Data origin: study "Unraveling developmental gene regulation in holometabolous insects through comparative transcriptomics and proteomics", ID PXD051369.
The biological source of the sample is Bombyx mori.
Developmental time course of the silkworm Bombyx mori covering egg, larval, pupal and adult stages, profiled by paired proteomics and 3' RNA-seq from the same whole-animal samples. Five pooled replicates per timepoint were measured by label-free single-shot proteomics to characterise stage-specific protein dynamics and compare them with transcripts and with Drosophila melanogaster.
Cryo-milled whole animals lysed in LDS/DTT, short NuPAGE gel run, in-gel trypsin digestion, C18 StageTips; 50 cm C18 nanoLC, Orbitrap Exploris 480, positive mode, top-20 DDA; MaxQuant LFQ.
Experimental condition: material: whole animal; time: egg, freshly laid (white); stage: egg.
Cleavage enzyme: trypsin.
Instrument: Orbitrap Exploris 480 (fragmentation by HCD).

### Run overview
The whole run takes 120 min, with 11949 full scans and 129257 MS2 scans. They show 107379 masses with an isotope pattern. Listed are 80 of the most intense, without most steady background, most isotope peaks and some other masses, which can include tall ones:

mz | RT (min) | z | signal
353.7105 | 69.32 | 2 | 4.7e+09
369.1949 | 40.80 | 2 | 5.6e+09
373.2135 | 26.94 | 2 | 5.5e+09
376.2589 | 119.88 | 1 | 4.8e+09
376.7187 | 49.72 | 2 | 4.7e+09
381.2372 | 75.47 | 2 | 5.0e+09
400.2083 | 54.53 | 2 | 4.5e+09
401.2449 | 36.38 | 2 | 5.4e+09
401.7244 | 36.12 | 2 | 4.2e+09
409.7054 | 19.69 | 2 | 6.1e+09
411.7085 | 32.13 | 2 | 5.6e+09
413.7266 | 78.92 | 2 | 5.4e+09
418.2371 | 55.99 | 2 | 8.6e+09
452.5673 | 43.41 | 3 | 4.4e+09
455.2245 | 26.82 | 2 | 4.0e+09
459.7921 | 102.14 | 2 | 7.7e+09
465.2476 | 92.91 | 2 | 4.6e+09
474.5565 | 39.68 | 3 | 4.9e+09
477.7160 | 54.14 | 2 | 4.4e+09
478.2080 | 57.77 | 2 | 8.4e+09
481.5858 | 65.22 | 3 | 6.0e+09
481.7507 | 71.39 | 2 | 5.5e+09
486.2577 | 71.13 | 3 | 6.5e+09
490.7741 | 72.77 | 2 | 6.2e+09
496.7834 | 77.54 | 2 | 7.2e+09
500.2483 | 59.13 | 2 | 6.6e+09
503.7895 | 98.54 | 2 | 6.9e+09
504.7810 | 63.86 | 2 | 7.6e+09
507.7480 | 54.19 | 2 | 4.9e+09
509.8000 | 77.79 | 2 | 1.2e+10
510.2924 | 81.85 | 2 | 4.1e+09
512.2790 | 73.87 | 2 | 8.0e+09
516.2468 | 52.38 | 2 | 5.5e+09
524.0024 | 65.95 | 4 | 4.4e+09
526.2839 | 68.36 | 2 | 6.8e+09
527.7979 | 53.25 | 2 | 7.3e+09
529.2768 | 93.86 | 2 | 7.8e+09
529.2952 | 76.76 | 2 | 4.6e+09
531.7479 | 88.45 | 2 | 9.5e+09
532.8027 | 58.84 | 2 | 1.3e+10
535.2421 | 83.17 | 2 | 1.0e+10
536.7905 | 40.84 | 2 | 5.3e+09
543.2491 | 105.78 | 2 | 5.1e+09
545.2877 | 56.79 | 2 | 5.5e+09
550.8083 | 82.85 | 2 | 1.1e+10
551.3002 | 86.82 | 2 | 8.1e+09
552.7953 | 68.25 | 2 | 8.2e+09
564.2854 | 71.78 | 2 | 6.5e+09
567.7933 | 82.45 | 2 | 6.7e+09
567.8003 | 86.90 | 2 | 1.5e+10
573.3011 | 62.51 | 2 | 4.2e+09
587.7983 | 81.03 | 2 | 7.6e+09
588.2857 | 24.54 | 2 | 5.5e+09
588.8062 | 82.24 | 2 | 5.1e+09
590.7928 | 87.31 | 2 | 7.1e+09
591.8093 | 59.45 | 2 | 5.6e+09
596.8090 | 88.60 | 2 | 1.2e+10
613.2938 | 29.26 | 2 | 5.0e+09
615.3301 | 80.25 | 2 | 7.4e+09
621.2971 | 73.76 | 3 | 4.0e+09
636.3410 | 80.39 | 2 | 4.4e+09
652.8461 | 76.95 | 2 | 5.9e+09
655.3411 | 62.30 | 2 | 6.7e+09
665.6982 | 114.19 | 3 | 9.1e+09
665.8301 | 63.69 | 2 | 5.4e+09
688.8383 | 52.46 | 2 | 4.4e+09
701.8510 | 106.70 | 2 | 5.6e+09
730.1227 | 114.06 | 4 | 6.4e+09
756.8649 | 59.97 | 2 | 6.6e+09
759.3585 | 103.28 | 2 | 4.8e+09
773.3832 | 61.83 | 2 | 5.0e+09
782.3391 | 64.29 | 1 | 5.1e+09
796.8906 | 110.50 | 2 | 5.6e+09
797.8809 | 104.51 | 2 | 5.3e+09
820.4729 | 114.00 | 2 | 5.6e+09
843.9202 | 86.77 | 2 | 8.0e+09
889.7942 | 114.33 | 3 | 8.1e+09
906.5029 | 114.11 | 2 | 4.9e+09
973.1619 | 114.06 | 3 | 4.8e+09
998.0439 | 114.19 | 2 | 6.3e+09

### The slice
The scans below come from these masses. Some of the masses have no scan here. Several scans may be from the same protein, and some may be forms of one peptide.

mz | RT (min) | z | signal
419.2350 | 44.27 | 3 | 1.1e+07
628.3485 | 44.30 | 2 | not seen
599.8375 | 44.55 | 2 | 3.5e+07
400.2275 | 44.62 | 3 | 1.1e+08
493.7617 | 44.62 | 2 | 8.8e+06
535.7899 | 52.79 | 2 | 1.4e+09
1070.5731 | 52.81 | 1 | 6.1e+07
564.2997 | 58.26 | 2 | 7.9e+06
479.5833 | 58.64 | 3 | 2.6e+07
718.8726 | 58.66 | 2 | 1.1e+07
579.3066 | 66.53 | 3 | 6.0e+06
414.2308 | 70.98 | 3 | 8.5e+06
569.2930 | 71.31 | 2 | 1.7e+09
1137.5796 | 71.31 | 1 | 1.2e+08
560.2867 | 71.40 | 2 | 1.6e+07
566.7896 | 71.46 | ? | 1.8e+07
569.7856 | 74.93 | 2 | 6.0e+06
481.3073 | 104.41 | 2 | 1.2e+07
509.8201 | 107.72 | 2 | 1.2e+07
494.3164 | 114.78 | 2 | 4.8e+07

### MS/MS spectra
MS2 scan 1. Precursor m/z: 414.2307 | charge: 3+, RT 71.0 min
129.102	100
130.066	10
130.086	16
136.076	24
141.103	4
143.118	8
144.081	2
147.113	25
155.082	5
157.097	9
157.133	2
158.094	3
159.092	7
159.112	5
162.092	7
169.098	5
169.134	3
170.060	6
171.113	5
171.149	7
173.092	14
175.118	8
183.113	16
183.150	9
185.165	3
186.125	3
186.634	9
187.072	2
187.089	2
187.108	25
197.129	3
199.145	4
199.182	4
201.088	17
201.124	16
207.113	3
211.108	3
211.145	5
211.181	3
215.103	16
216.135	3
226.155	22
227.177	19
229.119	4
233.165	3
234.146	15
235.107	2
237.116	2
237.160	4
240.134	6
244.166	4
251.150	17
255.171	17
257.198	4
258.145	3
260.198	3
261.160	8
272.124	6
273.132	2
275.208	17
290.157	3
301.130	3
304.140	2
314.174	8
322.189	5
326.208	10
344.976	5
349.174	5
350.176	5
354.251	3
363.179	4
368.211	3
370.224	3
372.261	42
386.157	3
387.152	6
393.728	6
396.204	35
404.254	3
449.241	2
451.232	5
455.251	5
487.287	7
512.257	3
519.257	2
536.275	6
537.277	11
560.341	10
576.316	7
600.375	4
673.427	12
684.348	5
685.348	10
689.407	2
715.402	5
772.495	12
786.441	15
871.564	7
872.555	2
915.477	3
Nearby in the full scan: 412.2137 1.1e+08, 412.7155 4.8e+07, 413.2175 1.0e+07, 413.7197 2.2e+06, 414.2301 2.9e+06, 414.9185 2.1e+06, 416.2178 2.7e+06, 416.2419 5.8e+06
Fragment annotation:
mz,ion
147.113,y1
275.208,y2
372.261,y3
186.634,y3++
487.287,y4
600.375,y5
715.402,y6
786.441,y7
915.477,y8
255.171,b2
326.208,b3
455.251,b4
129.102,y1-H2O
130.086,y1-NH3
257.198,y2-H2O
354.251,y3-H2O
449.241,y8-H2O++
237.160,b2-H2O
227.177,a2
272.124,int(AEA)
387.152,int(AEAD)
Best candidate: (ac)-IVAEADIDPKK
Reliability: 85%
Close rivals: something unlisted (15%)
From: Apolipophorin protein (I, G1UIS8)

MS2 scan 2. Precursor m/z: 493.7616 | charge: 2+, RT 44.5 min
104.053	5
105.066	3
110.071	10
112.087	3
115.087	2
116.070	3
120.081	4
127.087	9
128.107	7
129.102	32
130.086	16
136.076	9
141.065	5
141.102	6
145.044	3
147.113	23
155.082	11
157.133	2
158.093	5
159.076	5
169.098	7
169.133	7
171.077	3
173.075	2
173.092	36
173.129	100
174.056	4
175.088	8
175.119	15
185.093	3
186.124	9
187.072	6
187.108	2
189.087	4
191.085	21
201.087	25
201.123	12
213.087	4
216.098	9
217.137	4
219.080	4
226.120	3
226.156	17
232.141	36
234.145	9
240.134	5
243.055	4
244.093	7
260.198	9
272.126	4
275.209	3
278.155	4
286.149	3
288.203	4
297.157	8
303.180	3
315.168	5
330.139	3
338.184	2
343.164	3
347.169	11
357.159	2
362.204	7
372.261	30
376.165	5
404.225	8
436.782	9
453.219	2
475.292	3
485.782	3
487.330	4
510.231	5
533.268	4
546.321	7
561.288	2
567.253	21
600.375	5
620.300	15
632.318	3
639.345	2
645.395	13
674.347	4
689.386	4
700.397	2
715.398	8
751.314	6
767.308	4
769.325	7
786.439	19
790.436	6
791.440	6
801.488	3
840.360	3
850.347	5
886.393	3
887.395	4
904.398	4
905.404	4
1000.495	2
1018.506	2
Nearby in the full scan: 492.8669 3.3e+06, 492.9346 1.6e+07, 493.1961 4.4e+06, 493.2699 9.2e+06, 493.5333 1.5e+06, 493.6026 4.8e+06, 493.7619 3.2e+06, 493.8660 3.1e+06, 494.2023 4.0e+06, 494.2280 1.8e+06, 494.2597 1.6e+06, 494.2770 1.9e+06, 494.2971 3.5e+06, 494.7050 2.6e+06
Against scan 1, this peptide measures about 254.16 Da lighter. Recurring here: that scan's y1, y2, y3, y5, y6 and y7. Shifted by that mass: that scan's b4 to 201.087 (b2 here).
Fragment annotation:
mz,ion
147.113,y1
275.209,y2
372.261,y3
600.375,y5
715.398,y6
786.439,y7
201.087,b2
272.126,b3
129.102,y1-H2O
130.086,y1-NH3
173.092,a2
Best candidate: AEADIDPKK
Reliability: 99%
From: Apolipophorin protein (I, G1UIS8)

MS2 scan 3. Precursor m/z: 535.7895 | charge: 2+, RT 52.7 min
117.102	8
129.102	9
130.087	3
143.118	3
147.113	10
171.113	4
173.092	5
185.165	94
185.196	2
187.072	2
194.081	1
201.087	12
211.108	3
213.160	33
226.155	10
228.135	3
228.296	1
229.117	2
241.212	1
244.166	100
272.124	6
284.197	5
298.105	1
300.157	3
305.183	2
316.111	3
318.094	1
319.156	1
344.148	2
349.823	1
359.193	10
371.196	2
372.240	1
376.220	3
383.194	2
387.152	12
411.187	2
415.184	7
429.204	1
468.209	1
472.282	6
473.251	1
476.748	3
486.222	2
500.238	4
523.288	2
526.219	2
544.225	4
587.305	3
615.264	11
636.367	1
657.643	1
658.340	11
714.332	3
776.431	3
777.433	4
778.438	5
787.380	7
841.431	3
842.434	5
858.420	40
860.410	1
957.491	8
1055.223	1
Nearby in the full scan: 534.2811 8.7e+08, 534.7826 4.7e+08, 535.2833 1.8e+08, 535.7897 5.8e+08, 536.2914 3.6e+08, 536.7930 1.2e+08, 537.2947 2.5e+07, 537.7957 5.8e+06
Fragment annotation:
mz,ion
147.113,y1
244.166,y2
359.193,y3
472.282,y4
587.305,y5
658.340,y6
787.380,y7
858.420,y8
957.491,y9
213.160,b2
284.197,b3
129.102,y1-H2O
130.087,y1-NH3
226.155,y2-H2O
185.165,a2
143.118,int(VA-CO)
171.113,int(VA)
173.092,int(AE-CO)
187.072,int(AD)
201.087,int(AE)
229.117,int(DI)
272.124,int(AEA)
300.157,int(VAE)
344.148,int(DID)
371.196,int(VAEA)
387.152,int(AEAD)
415.184,int(ADID)
Best candidate: IVAEADIDPK
Reliability: 99%
From: Apolipophorin protein (I, G1UIS8)

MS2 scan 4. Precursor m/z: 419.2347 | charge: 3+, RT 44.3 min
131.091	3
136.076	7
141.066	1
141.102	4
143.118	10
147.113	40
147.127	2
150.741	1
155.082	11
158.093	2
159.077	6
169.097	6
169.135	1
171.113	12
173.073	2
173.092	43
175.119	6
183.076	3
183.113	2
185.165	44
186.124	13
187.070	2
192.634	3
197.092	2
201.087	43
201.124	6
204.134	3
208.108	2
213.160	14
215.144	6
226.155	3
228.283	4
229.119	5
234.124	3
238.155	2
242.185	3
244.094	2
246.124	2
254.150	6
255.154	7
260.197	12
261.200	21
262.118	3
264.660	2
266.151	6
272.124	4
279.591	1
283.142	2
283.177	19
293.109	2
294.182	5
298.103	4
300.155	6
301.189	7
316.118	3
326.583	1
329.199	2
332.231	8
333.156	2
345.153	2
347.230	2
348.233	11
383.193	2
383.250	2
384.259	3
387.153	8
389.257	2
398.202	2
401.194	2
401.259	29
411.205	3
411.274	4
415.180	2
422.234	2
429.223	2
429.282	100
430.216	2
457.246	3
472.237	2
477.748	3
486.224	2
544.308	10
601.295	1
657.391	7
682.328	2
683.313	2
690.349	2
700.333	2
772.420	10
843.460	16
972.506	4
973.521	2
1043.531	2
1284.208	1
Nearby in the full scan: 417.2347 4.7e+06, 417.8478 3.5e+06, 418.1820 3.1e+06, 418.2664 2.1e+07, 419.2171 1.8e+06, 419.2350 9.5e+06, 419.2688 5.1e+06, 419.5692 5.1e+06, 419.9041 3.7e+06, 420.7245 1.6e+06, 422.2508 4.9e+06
Compared with scan 3, this peptide measures about 185.12 Da heavier. The peaks in common include scan 3's b2 and y1. Shifted by that mass: scan 3's y2 to 429.282 (y3 here), y3 to 544.308 (y4 here), y4 to 657.391 (y5 here), y5 to 772.420 (y6 here), y6 to 843.460 (y7 here).
Fragment annotation:
mz,ion
147.113,y1
332.231,y2
429.282,y3
215.144,y3++
544.308,y4
657.391,y5
329.199,y5++
772.420,y6
843.460,y7
422.234,y7++
972.506,y8
1043.531,y9
213.160,b2
411.274,y3-H2O
477.748,y8-H2O++
185.165,a2
272.124,int(AEA)
300.155,int(VAE)
387.153,int(AEAD)
398.202,int(DPK(cam))
415.180,int(ADID)
Best candidate: IVAEADIDPK(cam)K
Reliability: 50%
Close rivals: IVAEADIDPKK(cam) (25%); something unlisted (25%)
The doubt is over which residue is modified.
From: Apolipophorin protein (I, G1UIS8), if the peptide is right

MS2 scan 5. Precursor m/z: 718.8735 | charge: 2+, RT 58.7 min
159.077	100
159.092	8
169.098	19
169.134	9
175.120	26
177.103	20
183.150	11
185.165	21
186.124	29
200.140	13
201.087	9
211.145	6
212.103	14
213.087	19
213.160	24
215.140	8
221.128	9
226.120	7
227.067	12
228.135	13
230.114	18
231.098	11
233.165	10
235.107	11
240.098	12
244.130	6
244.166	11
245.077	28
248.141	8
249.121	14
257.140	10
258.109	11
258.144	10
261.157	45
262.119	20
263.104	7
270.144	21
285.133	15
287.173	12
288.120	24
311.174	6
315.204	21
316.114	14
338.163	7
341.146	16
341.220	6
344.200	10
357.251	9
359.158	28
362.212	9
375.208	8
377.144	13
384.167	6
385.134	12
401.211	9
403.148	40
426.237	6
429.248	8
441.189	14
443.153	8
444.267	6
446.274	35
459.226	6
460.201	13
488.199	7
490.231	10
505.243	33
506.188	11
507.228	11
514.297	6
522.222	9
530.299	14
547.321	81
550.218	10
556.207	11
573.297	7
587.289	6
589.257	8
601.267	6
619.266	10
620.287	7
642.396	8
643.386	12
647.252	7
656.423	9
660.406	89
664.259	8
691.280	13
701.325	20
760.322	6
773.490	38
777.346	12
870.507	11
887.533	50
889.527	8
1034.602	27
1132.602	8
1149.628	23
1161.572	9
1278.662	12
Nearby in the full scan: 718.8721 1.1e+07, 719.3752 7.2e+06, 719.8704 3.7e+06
Fragment annotation:
mz,ion
261.157,y2
446.274,y3
547.321,y4
660.406,y5
773.490,y6
887.533,y7
444.267,y7++
1034.602,y8
1149.628,y9
1278.662,y10
159.077,b2
288.120,b3
403.148,b4
550.218,b5
664.259,b6
777.346,b7
244.130,y2-NH3
429.248,y3-NH3
530.299,y4-NH3
642.396,y5-H2O
870.507,y7-NH3
1132.602,y9-NH3
385.134,b4-H2O
760.322,b7-NH3
522.222,a5
200.140,int(NI-CO)
201.087,int(AE)
215.140,int(IT)
227.067,int(ED-H2O)
228.135,int(NI)
235.107,int(DF-CO)
245.077,int(ED)
262.119,int(FN)
263.104,int(DF)
287.173,int(TK(cam))
316.114,int(AED)
341.220,int(NII)
377.144,int(DFN)
490.231,int(DFNI)
506.188,int(EDFN)
514.297,int(ITK(cam)N)
Best candidate: SAEDFNIITK(cam)NK
Reliability: 90%
From: Apolipophorin protein (I, G1UIS8)

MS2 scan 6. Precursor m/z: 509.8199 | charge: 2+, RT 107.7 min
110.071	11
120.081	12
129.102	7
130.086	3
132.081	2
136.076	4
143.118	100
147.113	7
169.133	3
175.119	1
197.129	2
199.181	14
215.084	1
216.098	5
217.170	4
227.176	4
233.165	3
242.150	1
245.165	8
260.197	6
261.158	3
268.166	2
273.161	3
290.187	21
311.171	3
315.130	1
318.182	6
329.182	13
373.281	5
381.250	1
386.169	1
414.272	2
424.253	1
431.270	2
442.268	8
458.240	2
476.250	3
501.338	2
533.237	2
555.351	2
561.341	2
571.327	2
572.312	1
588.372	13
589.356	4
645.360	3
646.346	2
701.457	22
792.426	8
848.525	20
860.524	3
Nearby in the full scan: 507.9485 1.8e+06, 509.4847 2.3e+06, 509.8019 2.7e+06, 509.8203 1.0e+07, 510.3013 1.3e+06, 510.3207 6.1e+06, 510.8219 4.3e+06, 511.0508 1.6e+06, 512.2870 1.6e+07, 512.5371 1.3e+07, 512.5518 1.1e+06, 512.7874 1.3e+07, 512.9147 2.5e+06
Fragment annotation:
mz,ion
147.113,y1
260.197,y2
373.281,y3
501.338,y4
588.372,y5
701.457,y6
848.525,y7
318.182,b2
431.270,b3
129.102,y1-H2O
130.086,y1-NH3
143.118,a1
290.187,a2
199.181,int(LL-CO)
216.098,int(SQ)
227.176,int(LL)
233.165,int(FL-CO)
242.150,int(QL)
261.158,int(FL)
311.171,int(LSQ-H2O)
329.182,int(LSQ)
442.268,int(LSQL)
476.250,int(FLSQ)
120.081,Imm-F
Best candidate: (cam)-IFLSQLLK
Reliability: 85%
Close rivals: something unlisted (15%)
From: Apolipophorin protein (I, G1UIS8)

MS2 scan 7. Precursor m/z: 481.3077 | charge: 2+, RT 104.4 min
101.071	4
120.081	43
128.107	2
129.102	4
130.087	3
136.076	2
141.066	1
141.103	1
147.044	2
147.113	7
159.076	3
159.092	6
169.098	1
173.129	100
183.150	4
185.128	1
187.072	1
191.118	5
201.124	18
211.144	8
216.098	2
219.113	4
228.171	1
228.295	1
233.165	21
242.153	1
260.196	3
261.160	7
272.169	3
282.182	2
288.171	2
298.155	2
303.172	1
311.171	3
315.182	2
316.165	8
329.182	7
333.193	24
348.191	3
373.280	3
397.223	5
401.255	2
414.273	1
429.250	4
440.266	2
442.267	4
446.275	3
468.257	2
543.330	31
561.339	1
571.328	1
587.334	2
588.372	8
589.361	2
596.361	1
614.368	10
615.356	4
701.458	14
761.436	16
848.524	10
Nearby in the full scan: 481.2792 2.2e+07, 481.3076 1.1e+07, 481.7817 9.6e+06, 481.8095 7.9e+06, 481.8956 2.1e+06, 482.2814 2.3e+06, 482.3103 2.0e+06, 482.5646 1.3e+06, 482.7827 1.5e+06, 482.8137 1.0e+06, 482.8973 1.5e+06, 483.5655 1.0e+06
Relative to scan 6, the neutral mass is about 57.02 Da lighter. Shared peaks include that scan's y1, y2, y3, y5, y6 and y7. Moved by the same mass: scan 6's b2 to 261.160.
Fragment annotation:
mz,ion
147.113,y1
260.196,y2
373.280,y3
588.372,y5
701.458,y6
848.524,y7
261.160,b2
129.102,y1-H2O
130.087,y1-NH3
571.328,b5-H2O
233.165,a2
311.171,int(LSQ-H2O)
329.182,int(LSQ)
348.191,int(FLS)
442.267,int(LSQL)
101.071,Imm-Q
120.081,Imm-F
Best candidate: IFLSQLLK
Reliability: 99%
From: Apolipophorin protein (I, G1UIS8)

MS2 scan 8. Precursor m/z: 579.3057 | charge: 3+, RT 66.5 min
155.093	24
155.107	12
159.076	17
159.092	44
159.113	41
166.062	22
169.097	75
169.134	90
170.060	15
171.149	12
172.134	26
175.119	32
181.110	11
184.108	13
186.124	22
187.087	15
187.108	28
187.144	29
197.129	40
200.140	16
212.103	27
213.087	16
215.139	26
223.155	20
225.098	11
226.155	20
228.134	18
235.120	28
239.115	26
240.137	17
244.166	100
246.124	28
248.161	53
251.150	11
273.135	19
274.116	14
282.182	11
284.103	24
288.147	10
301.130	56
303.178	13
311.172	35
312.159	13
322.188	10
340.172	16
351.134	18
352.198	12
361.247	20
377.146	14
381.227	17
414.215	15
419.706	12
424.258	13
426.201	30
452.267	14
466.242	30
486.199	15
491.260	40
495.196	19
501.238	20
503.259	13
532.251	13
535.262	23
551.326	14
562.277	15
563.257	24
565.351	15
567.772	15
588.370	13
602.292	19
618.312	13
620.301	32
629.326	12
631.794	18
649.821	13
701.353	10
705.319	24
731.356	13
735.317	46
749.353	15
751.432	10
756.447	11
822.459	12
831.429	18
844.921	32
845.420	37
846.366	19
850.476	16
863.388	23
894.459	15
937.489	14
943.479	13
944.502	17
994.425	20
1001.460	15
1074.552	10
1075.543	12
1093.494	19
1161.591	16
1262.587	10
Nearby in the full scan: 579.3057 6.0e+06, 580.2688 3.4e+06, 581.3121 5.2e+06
Fragment annotation:
mz,ion
248.161,y2
361.247,y3
588.370,y5
850.476,y7
301.130,b2
414.215,b3
1001.460,b8
501.238,b8++
1262.587,b10
631.794,b10++
273.135,a2
Best candidate: YHIK(cam)SAEDFNIITK
Reliability: 35%
Close rivals: something unlisted (65%)
From: Apolipophorin protein (I, G1UIS8), if the peptide is right

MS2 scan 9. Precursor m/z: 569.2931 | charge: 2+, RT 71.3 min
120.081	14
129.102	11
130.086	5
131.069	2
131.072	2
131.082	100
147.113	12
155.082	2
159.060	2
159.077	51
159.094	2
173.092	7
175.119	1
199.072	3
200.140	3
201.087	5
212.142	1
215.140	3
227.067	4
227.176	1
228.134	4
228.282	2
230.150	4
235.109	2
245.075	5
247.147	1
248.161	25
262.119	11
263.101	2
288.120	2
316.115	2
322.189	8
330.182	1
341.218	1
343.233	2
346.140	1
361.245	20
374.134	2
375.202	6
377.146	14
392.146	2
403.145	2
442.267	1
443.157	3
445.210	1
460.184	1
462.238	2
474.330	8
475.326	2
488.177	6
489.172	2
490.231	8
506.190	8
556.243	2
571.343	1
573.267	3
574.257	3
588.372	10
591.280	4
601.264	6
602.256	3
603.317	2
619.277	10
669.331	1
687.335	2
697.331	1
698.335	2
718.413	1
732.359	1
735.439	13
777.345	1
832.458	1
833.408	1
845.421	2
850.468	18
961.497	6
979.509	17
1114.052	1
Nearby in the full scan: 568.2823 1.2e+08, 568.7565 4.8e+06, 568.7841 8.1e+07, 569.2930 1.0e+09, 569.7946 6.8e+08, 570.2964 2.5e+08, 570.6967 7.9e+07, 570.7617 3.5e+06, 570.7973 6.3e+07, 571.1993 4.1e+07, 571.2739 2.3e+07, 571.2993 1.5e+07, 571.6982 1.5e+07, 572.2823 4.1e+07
Compared with scan 5, this peptide measures about 299.16 Da lighter. Shared peaks include scan 5's b2, b3, b4 and b7. Moved by the same mass: scan 5's y3 to 147.113 (y1 here), y4 to 248.161 (y2 here), y5 to 361.245 (y3 here), y6 to 474.330 (y4 here), y7 to 588.372 (y5 here).
Fragment annotation:
mz,ion
147.113,y1
248.161,y2
361.245,y3
474.330,y4
588.372,y5
735.439,y6
850.468,y7
979.509,y8
159.077,b2
288.120,b3
403.145,b4
777.345,b7
129.102,y1-H2O
130.086,y1-NH3
230.150,y2-H2O
343.233,y3-H2O
571.343,y5-NH3
718.413,y6-NH3
832.458,y7-H2O
961.497,y8-H2O
131.082,a2
173.092,int(AE-CO)
200.140,int(NI-CO)
201.087,int(AE)
215.140,int(IT)
227.067,int(ED-H2O)
227.176,int(II)
228.134,int(NI)
235.109,int(DF-CO)
245.075,int(ED)
262.119,int(FN)
263.101,int(DF)
316.115,int(AED)
341.218,int(NII)
374.134,int(EDF-H2O)
375.202,int(FNI)
377.146,int(DFN)
392.146,int(EDF)
442.267,int(NIIT)
490.231,int(DFNI)
506.190,int(EDFN)
120.081,Imm-F
Best candidate: SAEDFNIITK
Reliability: 99%
From: Apolipophorin protein (I, G1UIS8)

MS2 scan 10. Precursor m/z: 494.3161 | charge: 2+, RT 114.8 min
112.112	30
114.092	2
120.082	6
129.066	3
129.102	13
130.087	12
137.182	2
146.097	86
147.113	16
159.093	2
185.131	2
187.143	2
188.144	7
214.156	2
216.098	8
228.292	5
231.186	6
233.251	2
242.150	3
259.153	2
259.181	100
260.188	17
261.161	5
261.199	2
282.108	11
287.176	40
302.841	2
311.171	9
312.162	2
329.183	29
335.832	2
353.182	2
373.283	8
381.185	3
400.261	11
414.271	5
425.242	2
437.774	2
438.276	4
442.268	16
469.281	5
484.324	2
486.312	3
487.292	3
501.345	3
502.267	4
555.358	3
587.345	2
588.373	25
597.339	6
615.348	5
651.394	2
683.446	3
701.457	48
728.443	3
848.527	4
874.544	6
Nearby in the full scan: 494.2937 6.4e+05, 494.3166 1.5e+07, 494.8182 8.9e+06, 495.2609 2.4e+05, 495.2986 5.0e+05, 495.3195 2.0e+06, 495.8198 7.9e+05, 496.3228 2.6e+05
Against scan 7, this peptide measures about 26.02 Da heavier. The peaks in common include scan 7's y1, y3, y5, y6 and y7. Moved by the same mass: scan 7's b2 to 287.176.
Fragment annotation:
mz,ion
147.113,y1
373.283,y3
501.345,y4
588.373,y5
701.457,y6
848.527,y7
287.176,b2
400.261,b3
487.292,b4
615.348,b5
728.443,b6
129.102,y1-H2O
130.087,y1-NH3
683.446,y6-H2O
469.281,b4-H2O
597.339,b5-H2O
112.112,a1
259.181,a2
214.156,int(QL-CO)
216.098,int(SQ)
242.150,int(QL)
261.161,int(FL)
311.171,int(LSQ-H2O)
329.183,int(LSQ)
442.268,int(LSQL)
120.082,Imm-F
Best candidate: (+26)-IFLSQLLK
Reliability: 70%
Close rivals: something unlisted (30%)
From: Apolipophorin protein (I, G1UIS8), if the peptide is right

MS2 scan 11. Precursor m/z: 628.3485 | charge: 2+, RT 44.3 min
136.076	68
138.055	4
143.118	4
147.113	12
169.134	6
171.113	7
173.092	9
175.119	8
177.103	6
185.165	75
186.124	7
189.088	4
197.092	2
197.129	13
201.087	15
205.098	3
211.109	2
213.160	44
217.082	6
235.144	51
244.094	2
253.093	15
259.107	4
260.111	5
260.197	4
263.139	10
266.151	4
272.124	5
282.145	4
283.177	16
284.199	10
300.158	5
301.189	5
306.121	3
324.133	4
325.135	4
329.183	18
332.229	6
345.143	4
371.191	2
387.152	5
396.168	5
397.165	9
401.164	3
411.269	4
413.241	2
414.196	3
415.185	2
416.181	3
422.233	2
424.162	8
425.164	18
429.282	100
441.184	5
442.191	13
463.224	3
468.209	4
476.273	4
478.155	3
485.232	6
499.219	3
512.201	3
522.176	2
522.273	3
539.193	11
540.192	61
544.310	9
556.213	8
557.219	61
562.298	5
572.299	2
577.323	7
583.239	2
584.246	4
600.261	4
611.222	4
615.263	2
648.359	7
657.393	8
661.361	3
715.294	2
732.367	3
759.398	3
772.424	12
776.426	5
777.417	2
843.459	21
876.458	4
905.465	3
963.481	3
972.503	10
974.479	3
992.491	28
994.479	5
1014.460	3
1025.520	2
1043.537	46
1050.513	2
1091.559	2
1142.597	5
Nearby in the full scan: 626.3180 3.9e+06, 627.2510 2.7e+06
Against scan 3, this peptide measures about 185.12 Da heavier. Recurring here: scan 3's b2, b3 and y1. Shifted by that mass: that scan's y2 to 429.282 (y3 here), y3 to 544.310 (y4 here), y4 to 657.393 (y5 here), y5 to 772.424 (y6 here), y6 to 843.459 (y7 here).
Fragment annotation:
mz,ion
147.113,y1
332.229,y2
429.282,y3
544.310,y4
657.393,y5
772.424,y6
843.459,y7
422.233,y7++
972.503,y8
1043.537,y9
522.273,y9++
1142.597,y10
213.160,b2
284.199,b3
413.241,b4
1025.520,y9-H2O
185.165,a2
272.124,int(AEA)
282.145,int(VAE-H2O)
300.158,int(VAE)
371.191,int(VAEA)
387.152,int(AEAD)
415.185,int(ADID)
Best candidate: IVAEADIDPK(cam)K
Reliability: 90%
From: Apolipophorin protein (I, G1UIS8)

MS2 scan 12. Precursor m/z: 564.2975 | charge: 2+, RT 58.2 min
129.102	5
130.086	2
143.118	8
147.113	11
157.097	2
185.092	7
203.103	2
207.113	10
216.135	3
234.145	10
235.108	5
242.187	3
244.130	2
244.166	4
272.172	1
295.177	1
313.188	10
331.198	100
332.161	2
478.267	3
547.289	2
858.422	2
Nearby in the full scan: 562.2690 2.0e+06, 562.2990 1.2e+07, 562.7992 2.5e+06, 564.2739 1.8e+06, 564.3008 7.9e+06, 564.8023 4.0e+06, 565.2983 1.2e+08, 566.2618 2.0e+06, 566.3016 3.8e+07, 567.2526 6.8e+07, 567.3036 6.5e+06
Fragment annotation:
mz,ion
147.113,y1
244.166,y2
858.422,y8
129.102,y1-H2O
130.086,y1-NH3
143.118,a1
242.187,a2
Best candidate: (cam)-IVAEADIDPK
Reliability: 40%
Close rivals: something unlisted (60%)
From: Apolipophorin protein (I, G1UIS8), if the peptide is right

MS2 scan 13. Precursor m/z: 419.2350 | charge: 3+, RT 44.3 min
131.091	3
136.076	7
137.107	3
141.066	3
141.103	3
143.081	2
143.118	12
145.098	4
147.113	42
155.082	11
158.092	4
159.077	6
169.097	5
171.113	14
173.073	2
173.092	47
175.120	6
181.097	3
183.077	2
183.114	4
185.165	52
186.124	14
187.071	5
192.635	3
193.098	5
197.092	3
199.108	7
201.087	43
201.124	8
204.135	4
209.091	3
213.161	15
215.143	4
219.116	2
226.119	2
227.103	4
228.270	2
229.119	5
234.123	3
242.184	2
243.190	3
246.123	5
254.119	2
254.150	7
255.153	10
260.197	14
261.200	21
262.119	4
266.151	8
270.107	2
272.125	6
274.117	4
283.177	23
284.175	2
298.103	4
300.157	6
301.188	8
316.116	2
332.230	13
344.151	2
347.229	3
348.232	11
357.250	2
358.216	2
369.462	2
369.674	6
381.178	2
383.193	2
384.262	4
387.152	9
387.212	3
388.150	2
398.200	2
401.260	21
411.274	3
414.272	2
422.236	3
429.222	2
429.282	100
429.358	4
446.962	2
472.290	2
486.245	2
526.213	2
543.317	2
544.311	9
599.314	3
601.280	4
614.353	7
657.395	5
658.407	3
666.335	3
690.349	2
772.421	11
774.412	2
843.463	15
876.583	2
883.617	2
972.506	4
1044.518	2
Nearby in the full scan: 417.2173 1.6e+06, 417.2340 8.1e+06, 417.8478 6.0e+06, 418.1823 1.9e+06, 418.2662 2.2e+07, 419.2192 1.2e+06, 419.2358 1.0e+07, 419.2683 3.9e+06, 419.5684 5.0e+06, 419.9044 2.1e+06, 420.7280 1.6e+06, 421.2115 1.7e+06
Same neutral mass as scan 11, at another charge and at about the same time. The peaks in common include that scan's y2, y3, y4, y5, y6, y7, y7++ and y8.
Fragment annotation:
mz,ion
147.113,y1
332.230,y2
429.282,y3
215.143,y3++
544.311,y4
657.395,y5
772.421,y6
843.463,y7
422.236,y7++
972.506,y8
213.161,b2
599.314,b6
411.274,y3-H2O
185.165,a2
272.125,int(AEA)
298.103,int(EAD-H2O)
300.157,int(VAE)
316.116,int(EAD)
387.152,int(AEAD)
Best candidate: IVAEADIDPK(cam)K
Reliability: 55%
Close rivals: IVAEADIDPKK(cam) (15%); something unlisted (30%)
The doubt is over which residue is modified.
From: Apolipophorin protein (I, G1UIS8), if the peptide is right

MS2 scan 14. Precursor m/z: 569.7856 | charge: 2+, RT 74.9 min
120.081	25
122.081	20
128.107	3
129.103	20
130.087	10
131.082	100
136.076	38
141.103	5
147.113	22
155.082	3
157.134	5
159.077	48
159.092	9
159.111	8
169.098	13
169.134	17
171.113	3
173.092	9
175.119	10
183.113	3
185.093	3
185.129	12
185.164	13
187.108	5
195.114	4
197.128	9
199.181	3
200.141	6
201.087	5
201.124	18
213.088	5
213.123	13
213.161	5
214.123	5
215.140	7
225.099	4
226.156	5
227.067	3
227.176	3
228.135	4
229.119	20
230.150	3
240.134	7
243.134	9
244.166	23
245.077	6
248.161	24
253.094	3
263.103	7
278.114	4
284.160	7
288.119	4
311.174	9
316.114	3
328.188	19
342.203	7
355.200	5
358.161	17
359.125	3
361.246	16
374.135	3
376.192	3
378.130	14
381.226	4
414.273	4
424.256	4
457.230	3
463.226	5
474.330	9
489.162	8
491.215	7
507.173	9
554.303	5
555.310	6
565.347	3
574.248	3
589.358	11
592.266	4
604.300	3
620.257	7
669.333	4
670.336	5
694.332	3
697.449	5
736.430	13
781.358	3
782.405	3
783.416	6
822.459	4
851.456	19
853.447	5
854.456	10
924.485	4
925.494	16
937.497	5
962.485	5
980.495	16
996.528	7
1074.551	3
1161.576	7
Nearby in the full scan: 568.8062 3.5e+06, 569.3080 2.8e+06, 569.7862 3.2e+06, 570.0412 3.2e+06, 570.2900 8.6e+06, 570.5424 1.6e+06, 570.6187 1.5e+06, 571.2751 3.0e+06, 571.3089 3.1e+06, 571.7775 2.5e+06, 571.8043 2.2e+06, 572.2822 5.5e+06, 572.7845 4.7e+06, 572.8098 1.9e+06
Against scan 9, the neutral mass is about 0.99 Da heavier. Recurring here: scan 9's b2, b3, y1, y2, y3 and y4. Moved by the same mass: that scan's y5 to 589.358, y6 to 736.430, y7 to 851.456, y8 to 980.495.
Fragment annotation:
mz,ion
147.113,y1
248.161,y2
361.246,y3
474.330,y4
589.358,y5
736.430,y6
851.456,y7
980.495,y8
159.077,b2
288.119,b3
129.103,y1-H2O
130.087,y1-NH3
230.150,y2-H2O
962.485,y8-H2O
131.082,a2
316.114,int(AED)
342.203,int(N(deam)II)
378.130,int(DFN(deam))
491.215,int(DFN(deam)I)
507.173,int(EDFN(deam))
120.081,Imm-F
Best candidate: SAEDFN(deam)IITK
Reliability: 99%
From: Apolipophorin protein (I, G1UIS8)

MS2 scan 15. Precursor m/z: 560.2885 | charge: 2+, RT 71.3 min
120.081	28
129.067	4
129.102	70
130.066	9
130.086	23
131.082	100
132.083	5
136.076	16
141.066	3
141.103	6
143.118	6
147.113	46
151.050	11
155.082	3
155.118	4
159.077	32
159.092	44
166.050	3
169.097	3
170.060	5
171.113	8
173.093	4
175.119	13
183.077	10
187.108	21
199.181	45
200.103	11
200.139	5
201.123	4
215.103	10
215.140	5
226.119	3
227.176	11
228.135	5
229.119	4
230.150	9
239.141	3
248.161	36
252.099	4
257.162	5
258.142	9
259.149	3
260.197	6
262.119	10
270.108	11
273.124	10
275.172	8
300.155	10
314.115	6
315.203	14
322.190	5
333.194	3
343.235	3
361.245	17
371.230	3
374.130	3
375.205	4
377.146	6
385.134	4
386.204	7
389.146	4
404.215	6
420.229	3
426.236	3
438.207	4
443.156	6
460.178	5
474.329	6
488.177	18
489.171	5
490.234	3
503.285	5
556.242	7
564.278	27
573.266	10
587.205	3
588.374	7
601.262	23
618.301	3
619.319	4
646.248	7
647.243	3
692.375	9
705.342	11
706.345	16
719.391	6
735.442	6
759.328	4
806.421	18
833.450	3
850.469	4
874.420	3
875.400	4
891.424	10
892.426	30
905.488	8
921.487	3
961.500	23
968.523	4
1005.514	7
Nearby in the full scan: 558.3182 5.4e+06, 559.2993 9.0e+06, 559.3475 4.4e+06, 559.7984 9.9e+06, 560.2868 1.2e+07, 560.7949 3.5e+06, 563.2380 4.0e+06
Against scan 9, this peptide measures about 18.01 Da lighter. Shared peaks include that scan's b2, y1, y2, y3, y4, y5, y6 and y7. Moved by the same mass: scan 9's b3 to 270.108, b4 to 385.134, b7 to 759.328, y8 to 961.500.
Fragment annotation:
mz,ion
147.113,y1
248.161,y2
361.245,y3
474.329,y4
588.374,y5
735.442,y6
850.469,y7
961.500,y8
159.077,b2
270.108,b3
385.134,b4
646.248,b6
759.328,b7
129.102,y1-H2O
130.086,y1-NH3
230.150,y2-H2O
343.235,y3-H2O
833.450,y7-NH3
141.066,b2-H2O
252.099,b3-H2O
131.082,a2
375.205,int(FNI)
377.146,int(DFN)
488.177,int(E(-h2o)DFN)
490.234,int(DFNI)
120.081,Imm-F
Best candidate: SAE(-h2o)DFNIITK
Reliability: 85%
Close rivals: something unlisted (15%)
From: Apolipophorin protein (I, G1UIS8)

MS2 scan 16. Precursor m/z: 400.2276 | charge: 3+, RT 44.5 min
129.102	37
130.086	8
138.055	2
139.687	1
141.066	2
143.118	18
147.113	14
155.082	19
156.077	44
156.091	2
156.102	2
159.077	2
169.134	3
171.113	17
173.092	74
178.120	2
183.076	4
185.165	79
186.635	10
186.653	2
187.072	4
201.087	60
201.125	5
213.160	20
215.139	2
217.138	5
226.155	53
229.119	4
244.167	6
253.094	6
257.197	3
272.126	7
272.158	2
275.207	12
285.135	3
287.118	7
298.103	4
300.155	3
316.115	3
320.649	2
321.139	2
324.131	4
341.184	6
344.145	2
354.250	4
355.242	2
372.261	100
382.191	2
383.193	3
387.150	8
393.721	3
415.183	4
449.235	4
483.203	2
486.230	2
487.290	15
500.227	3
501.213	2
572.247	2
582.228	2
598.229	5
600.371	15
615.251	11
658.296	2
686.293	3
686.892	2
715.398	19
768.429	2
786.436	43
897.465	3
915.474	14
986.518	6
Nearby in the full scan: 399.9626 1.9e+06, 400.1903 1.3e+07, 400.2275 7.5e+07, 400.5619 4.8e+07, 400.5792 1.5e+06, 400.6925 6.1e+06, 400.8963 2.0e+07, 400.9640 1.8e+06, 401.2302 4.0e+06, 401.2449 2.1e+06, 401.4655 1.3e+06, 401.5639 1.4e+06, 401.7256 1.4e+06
Relative to scan 11, the neutral mass is about 57.02 Da lighter. The peaks in common include that scan's b2 and y1. Shifted by that mass: scan 11's y2 to 275.207, y3 to 372.261, y4 to 487.290, y5 to 600.371, y6 to 715.398.
Fragment annotation:
mz,ion
147.113,y1
275.207,y2
372.261,y3
186.635,y3++
487.290,y4
600.371,y5
715.398,y6
786.436,y7
393.721,y7++
915.474,y8
986.518,y9
213.160,b2
129.102,y1-H2O
130.086,y1-NH3
257.197,y2-H2O
354.250,y3-H2O
178.120,y3-NH3++
768.429,y7-H2O
897.465,y8-H2O
449.235,y8-H2O++
185.165,a2
143.118,int(VA-CO)
159.077,int(AD-CO)
171.113,int(VA)
173.092,int(AE-CO)
183.076,int(AE-H2O)
187.072,int(AD)
201.087,int(AE)
201.125,int(DI-CO)
226.155,int(PK)
229.119,int(DI)
272.126,int(AEA)
298.103,int(EAD-H2O)
300.155,int(VAE)
316.115,int(EAD)
341.184,int(DPK)
344.145,int(DID)
387.150,int(AEAD)
415.183,int(ADID)
Best candidate: IVAEADIDPKK
Reliability: 99%
From: Apolipophorin protein (I, G1UIS8)

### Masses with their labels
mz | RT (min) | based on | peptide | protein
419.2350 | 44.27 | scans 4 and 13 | IVAEADIDPK(cam)K (uncertain) | I, if the peptide is right
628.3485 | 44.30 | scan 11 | IVAEADIDPK(cam)K | I
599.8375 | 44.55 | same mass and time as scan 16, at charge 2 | IVAEADIDPKK | I
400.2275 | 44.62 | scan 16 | IVAEADIDPKK | I
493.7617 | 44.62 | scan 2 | AEADIDPKK | I
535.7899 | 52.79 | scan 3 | IVAEADIDPK | I
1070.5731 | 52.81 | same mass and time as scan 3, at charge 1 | IVAEADIDPK | I
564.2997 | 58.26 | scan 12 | (cam)-IVAEADIDPK (only a guess) | I, if the peptide is right
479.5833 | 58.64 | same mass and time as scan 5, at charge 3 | SAEDFNIITK(cam)NK | I
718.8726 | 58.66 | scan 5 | SAEDFNIITK(cam)NK | I
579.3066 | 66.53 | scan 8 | YHIK(cam)SAEDFNIITK (only a guess) | I, if the peptide is right
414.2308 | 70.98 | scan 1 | (ac)-IVAEADIDPKK | I
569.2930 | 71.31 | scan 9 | SAEDFNIITK | I
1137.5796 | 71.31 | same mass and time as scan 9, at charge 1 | SAEDFNIITK | I
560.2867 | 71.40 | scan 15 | SAE(-h2o)DFNIITK | I
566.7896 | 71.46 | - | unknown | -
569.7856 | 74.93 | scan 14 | SAEDFN(deam)IITK | I
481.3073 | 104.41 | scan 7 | IFLSQLLK | I
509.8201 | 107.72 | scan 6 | (cam)-IFLSQLLK | I
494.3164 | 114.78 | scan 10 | (+26)-IFLSQLLK (uncertain) | I, if the peptide is right

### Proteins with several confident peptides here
- Scans 1, 2, 3, 5, 6, 7, 9, 11, 14, 15 and 16: 6 peptides of Apolipophorin protein (I, G1UIS8). These scans cover residues 1231-1238, 1243-1254 and 1264-1274 of its 3317 residues. Scans 4, 8, 10, 12 and 13 may belong here too.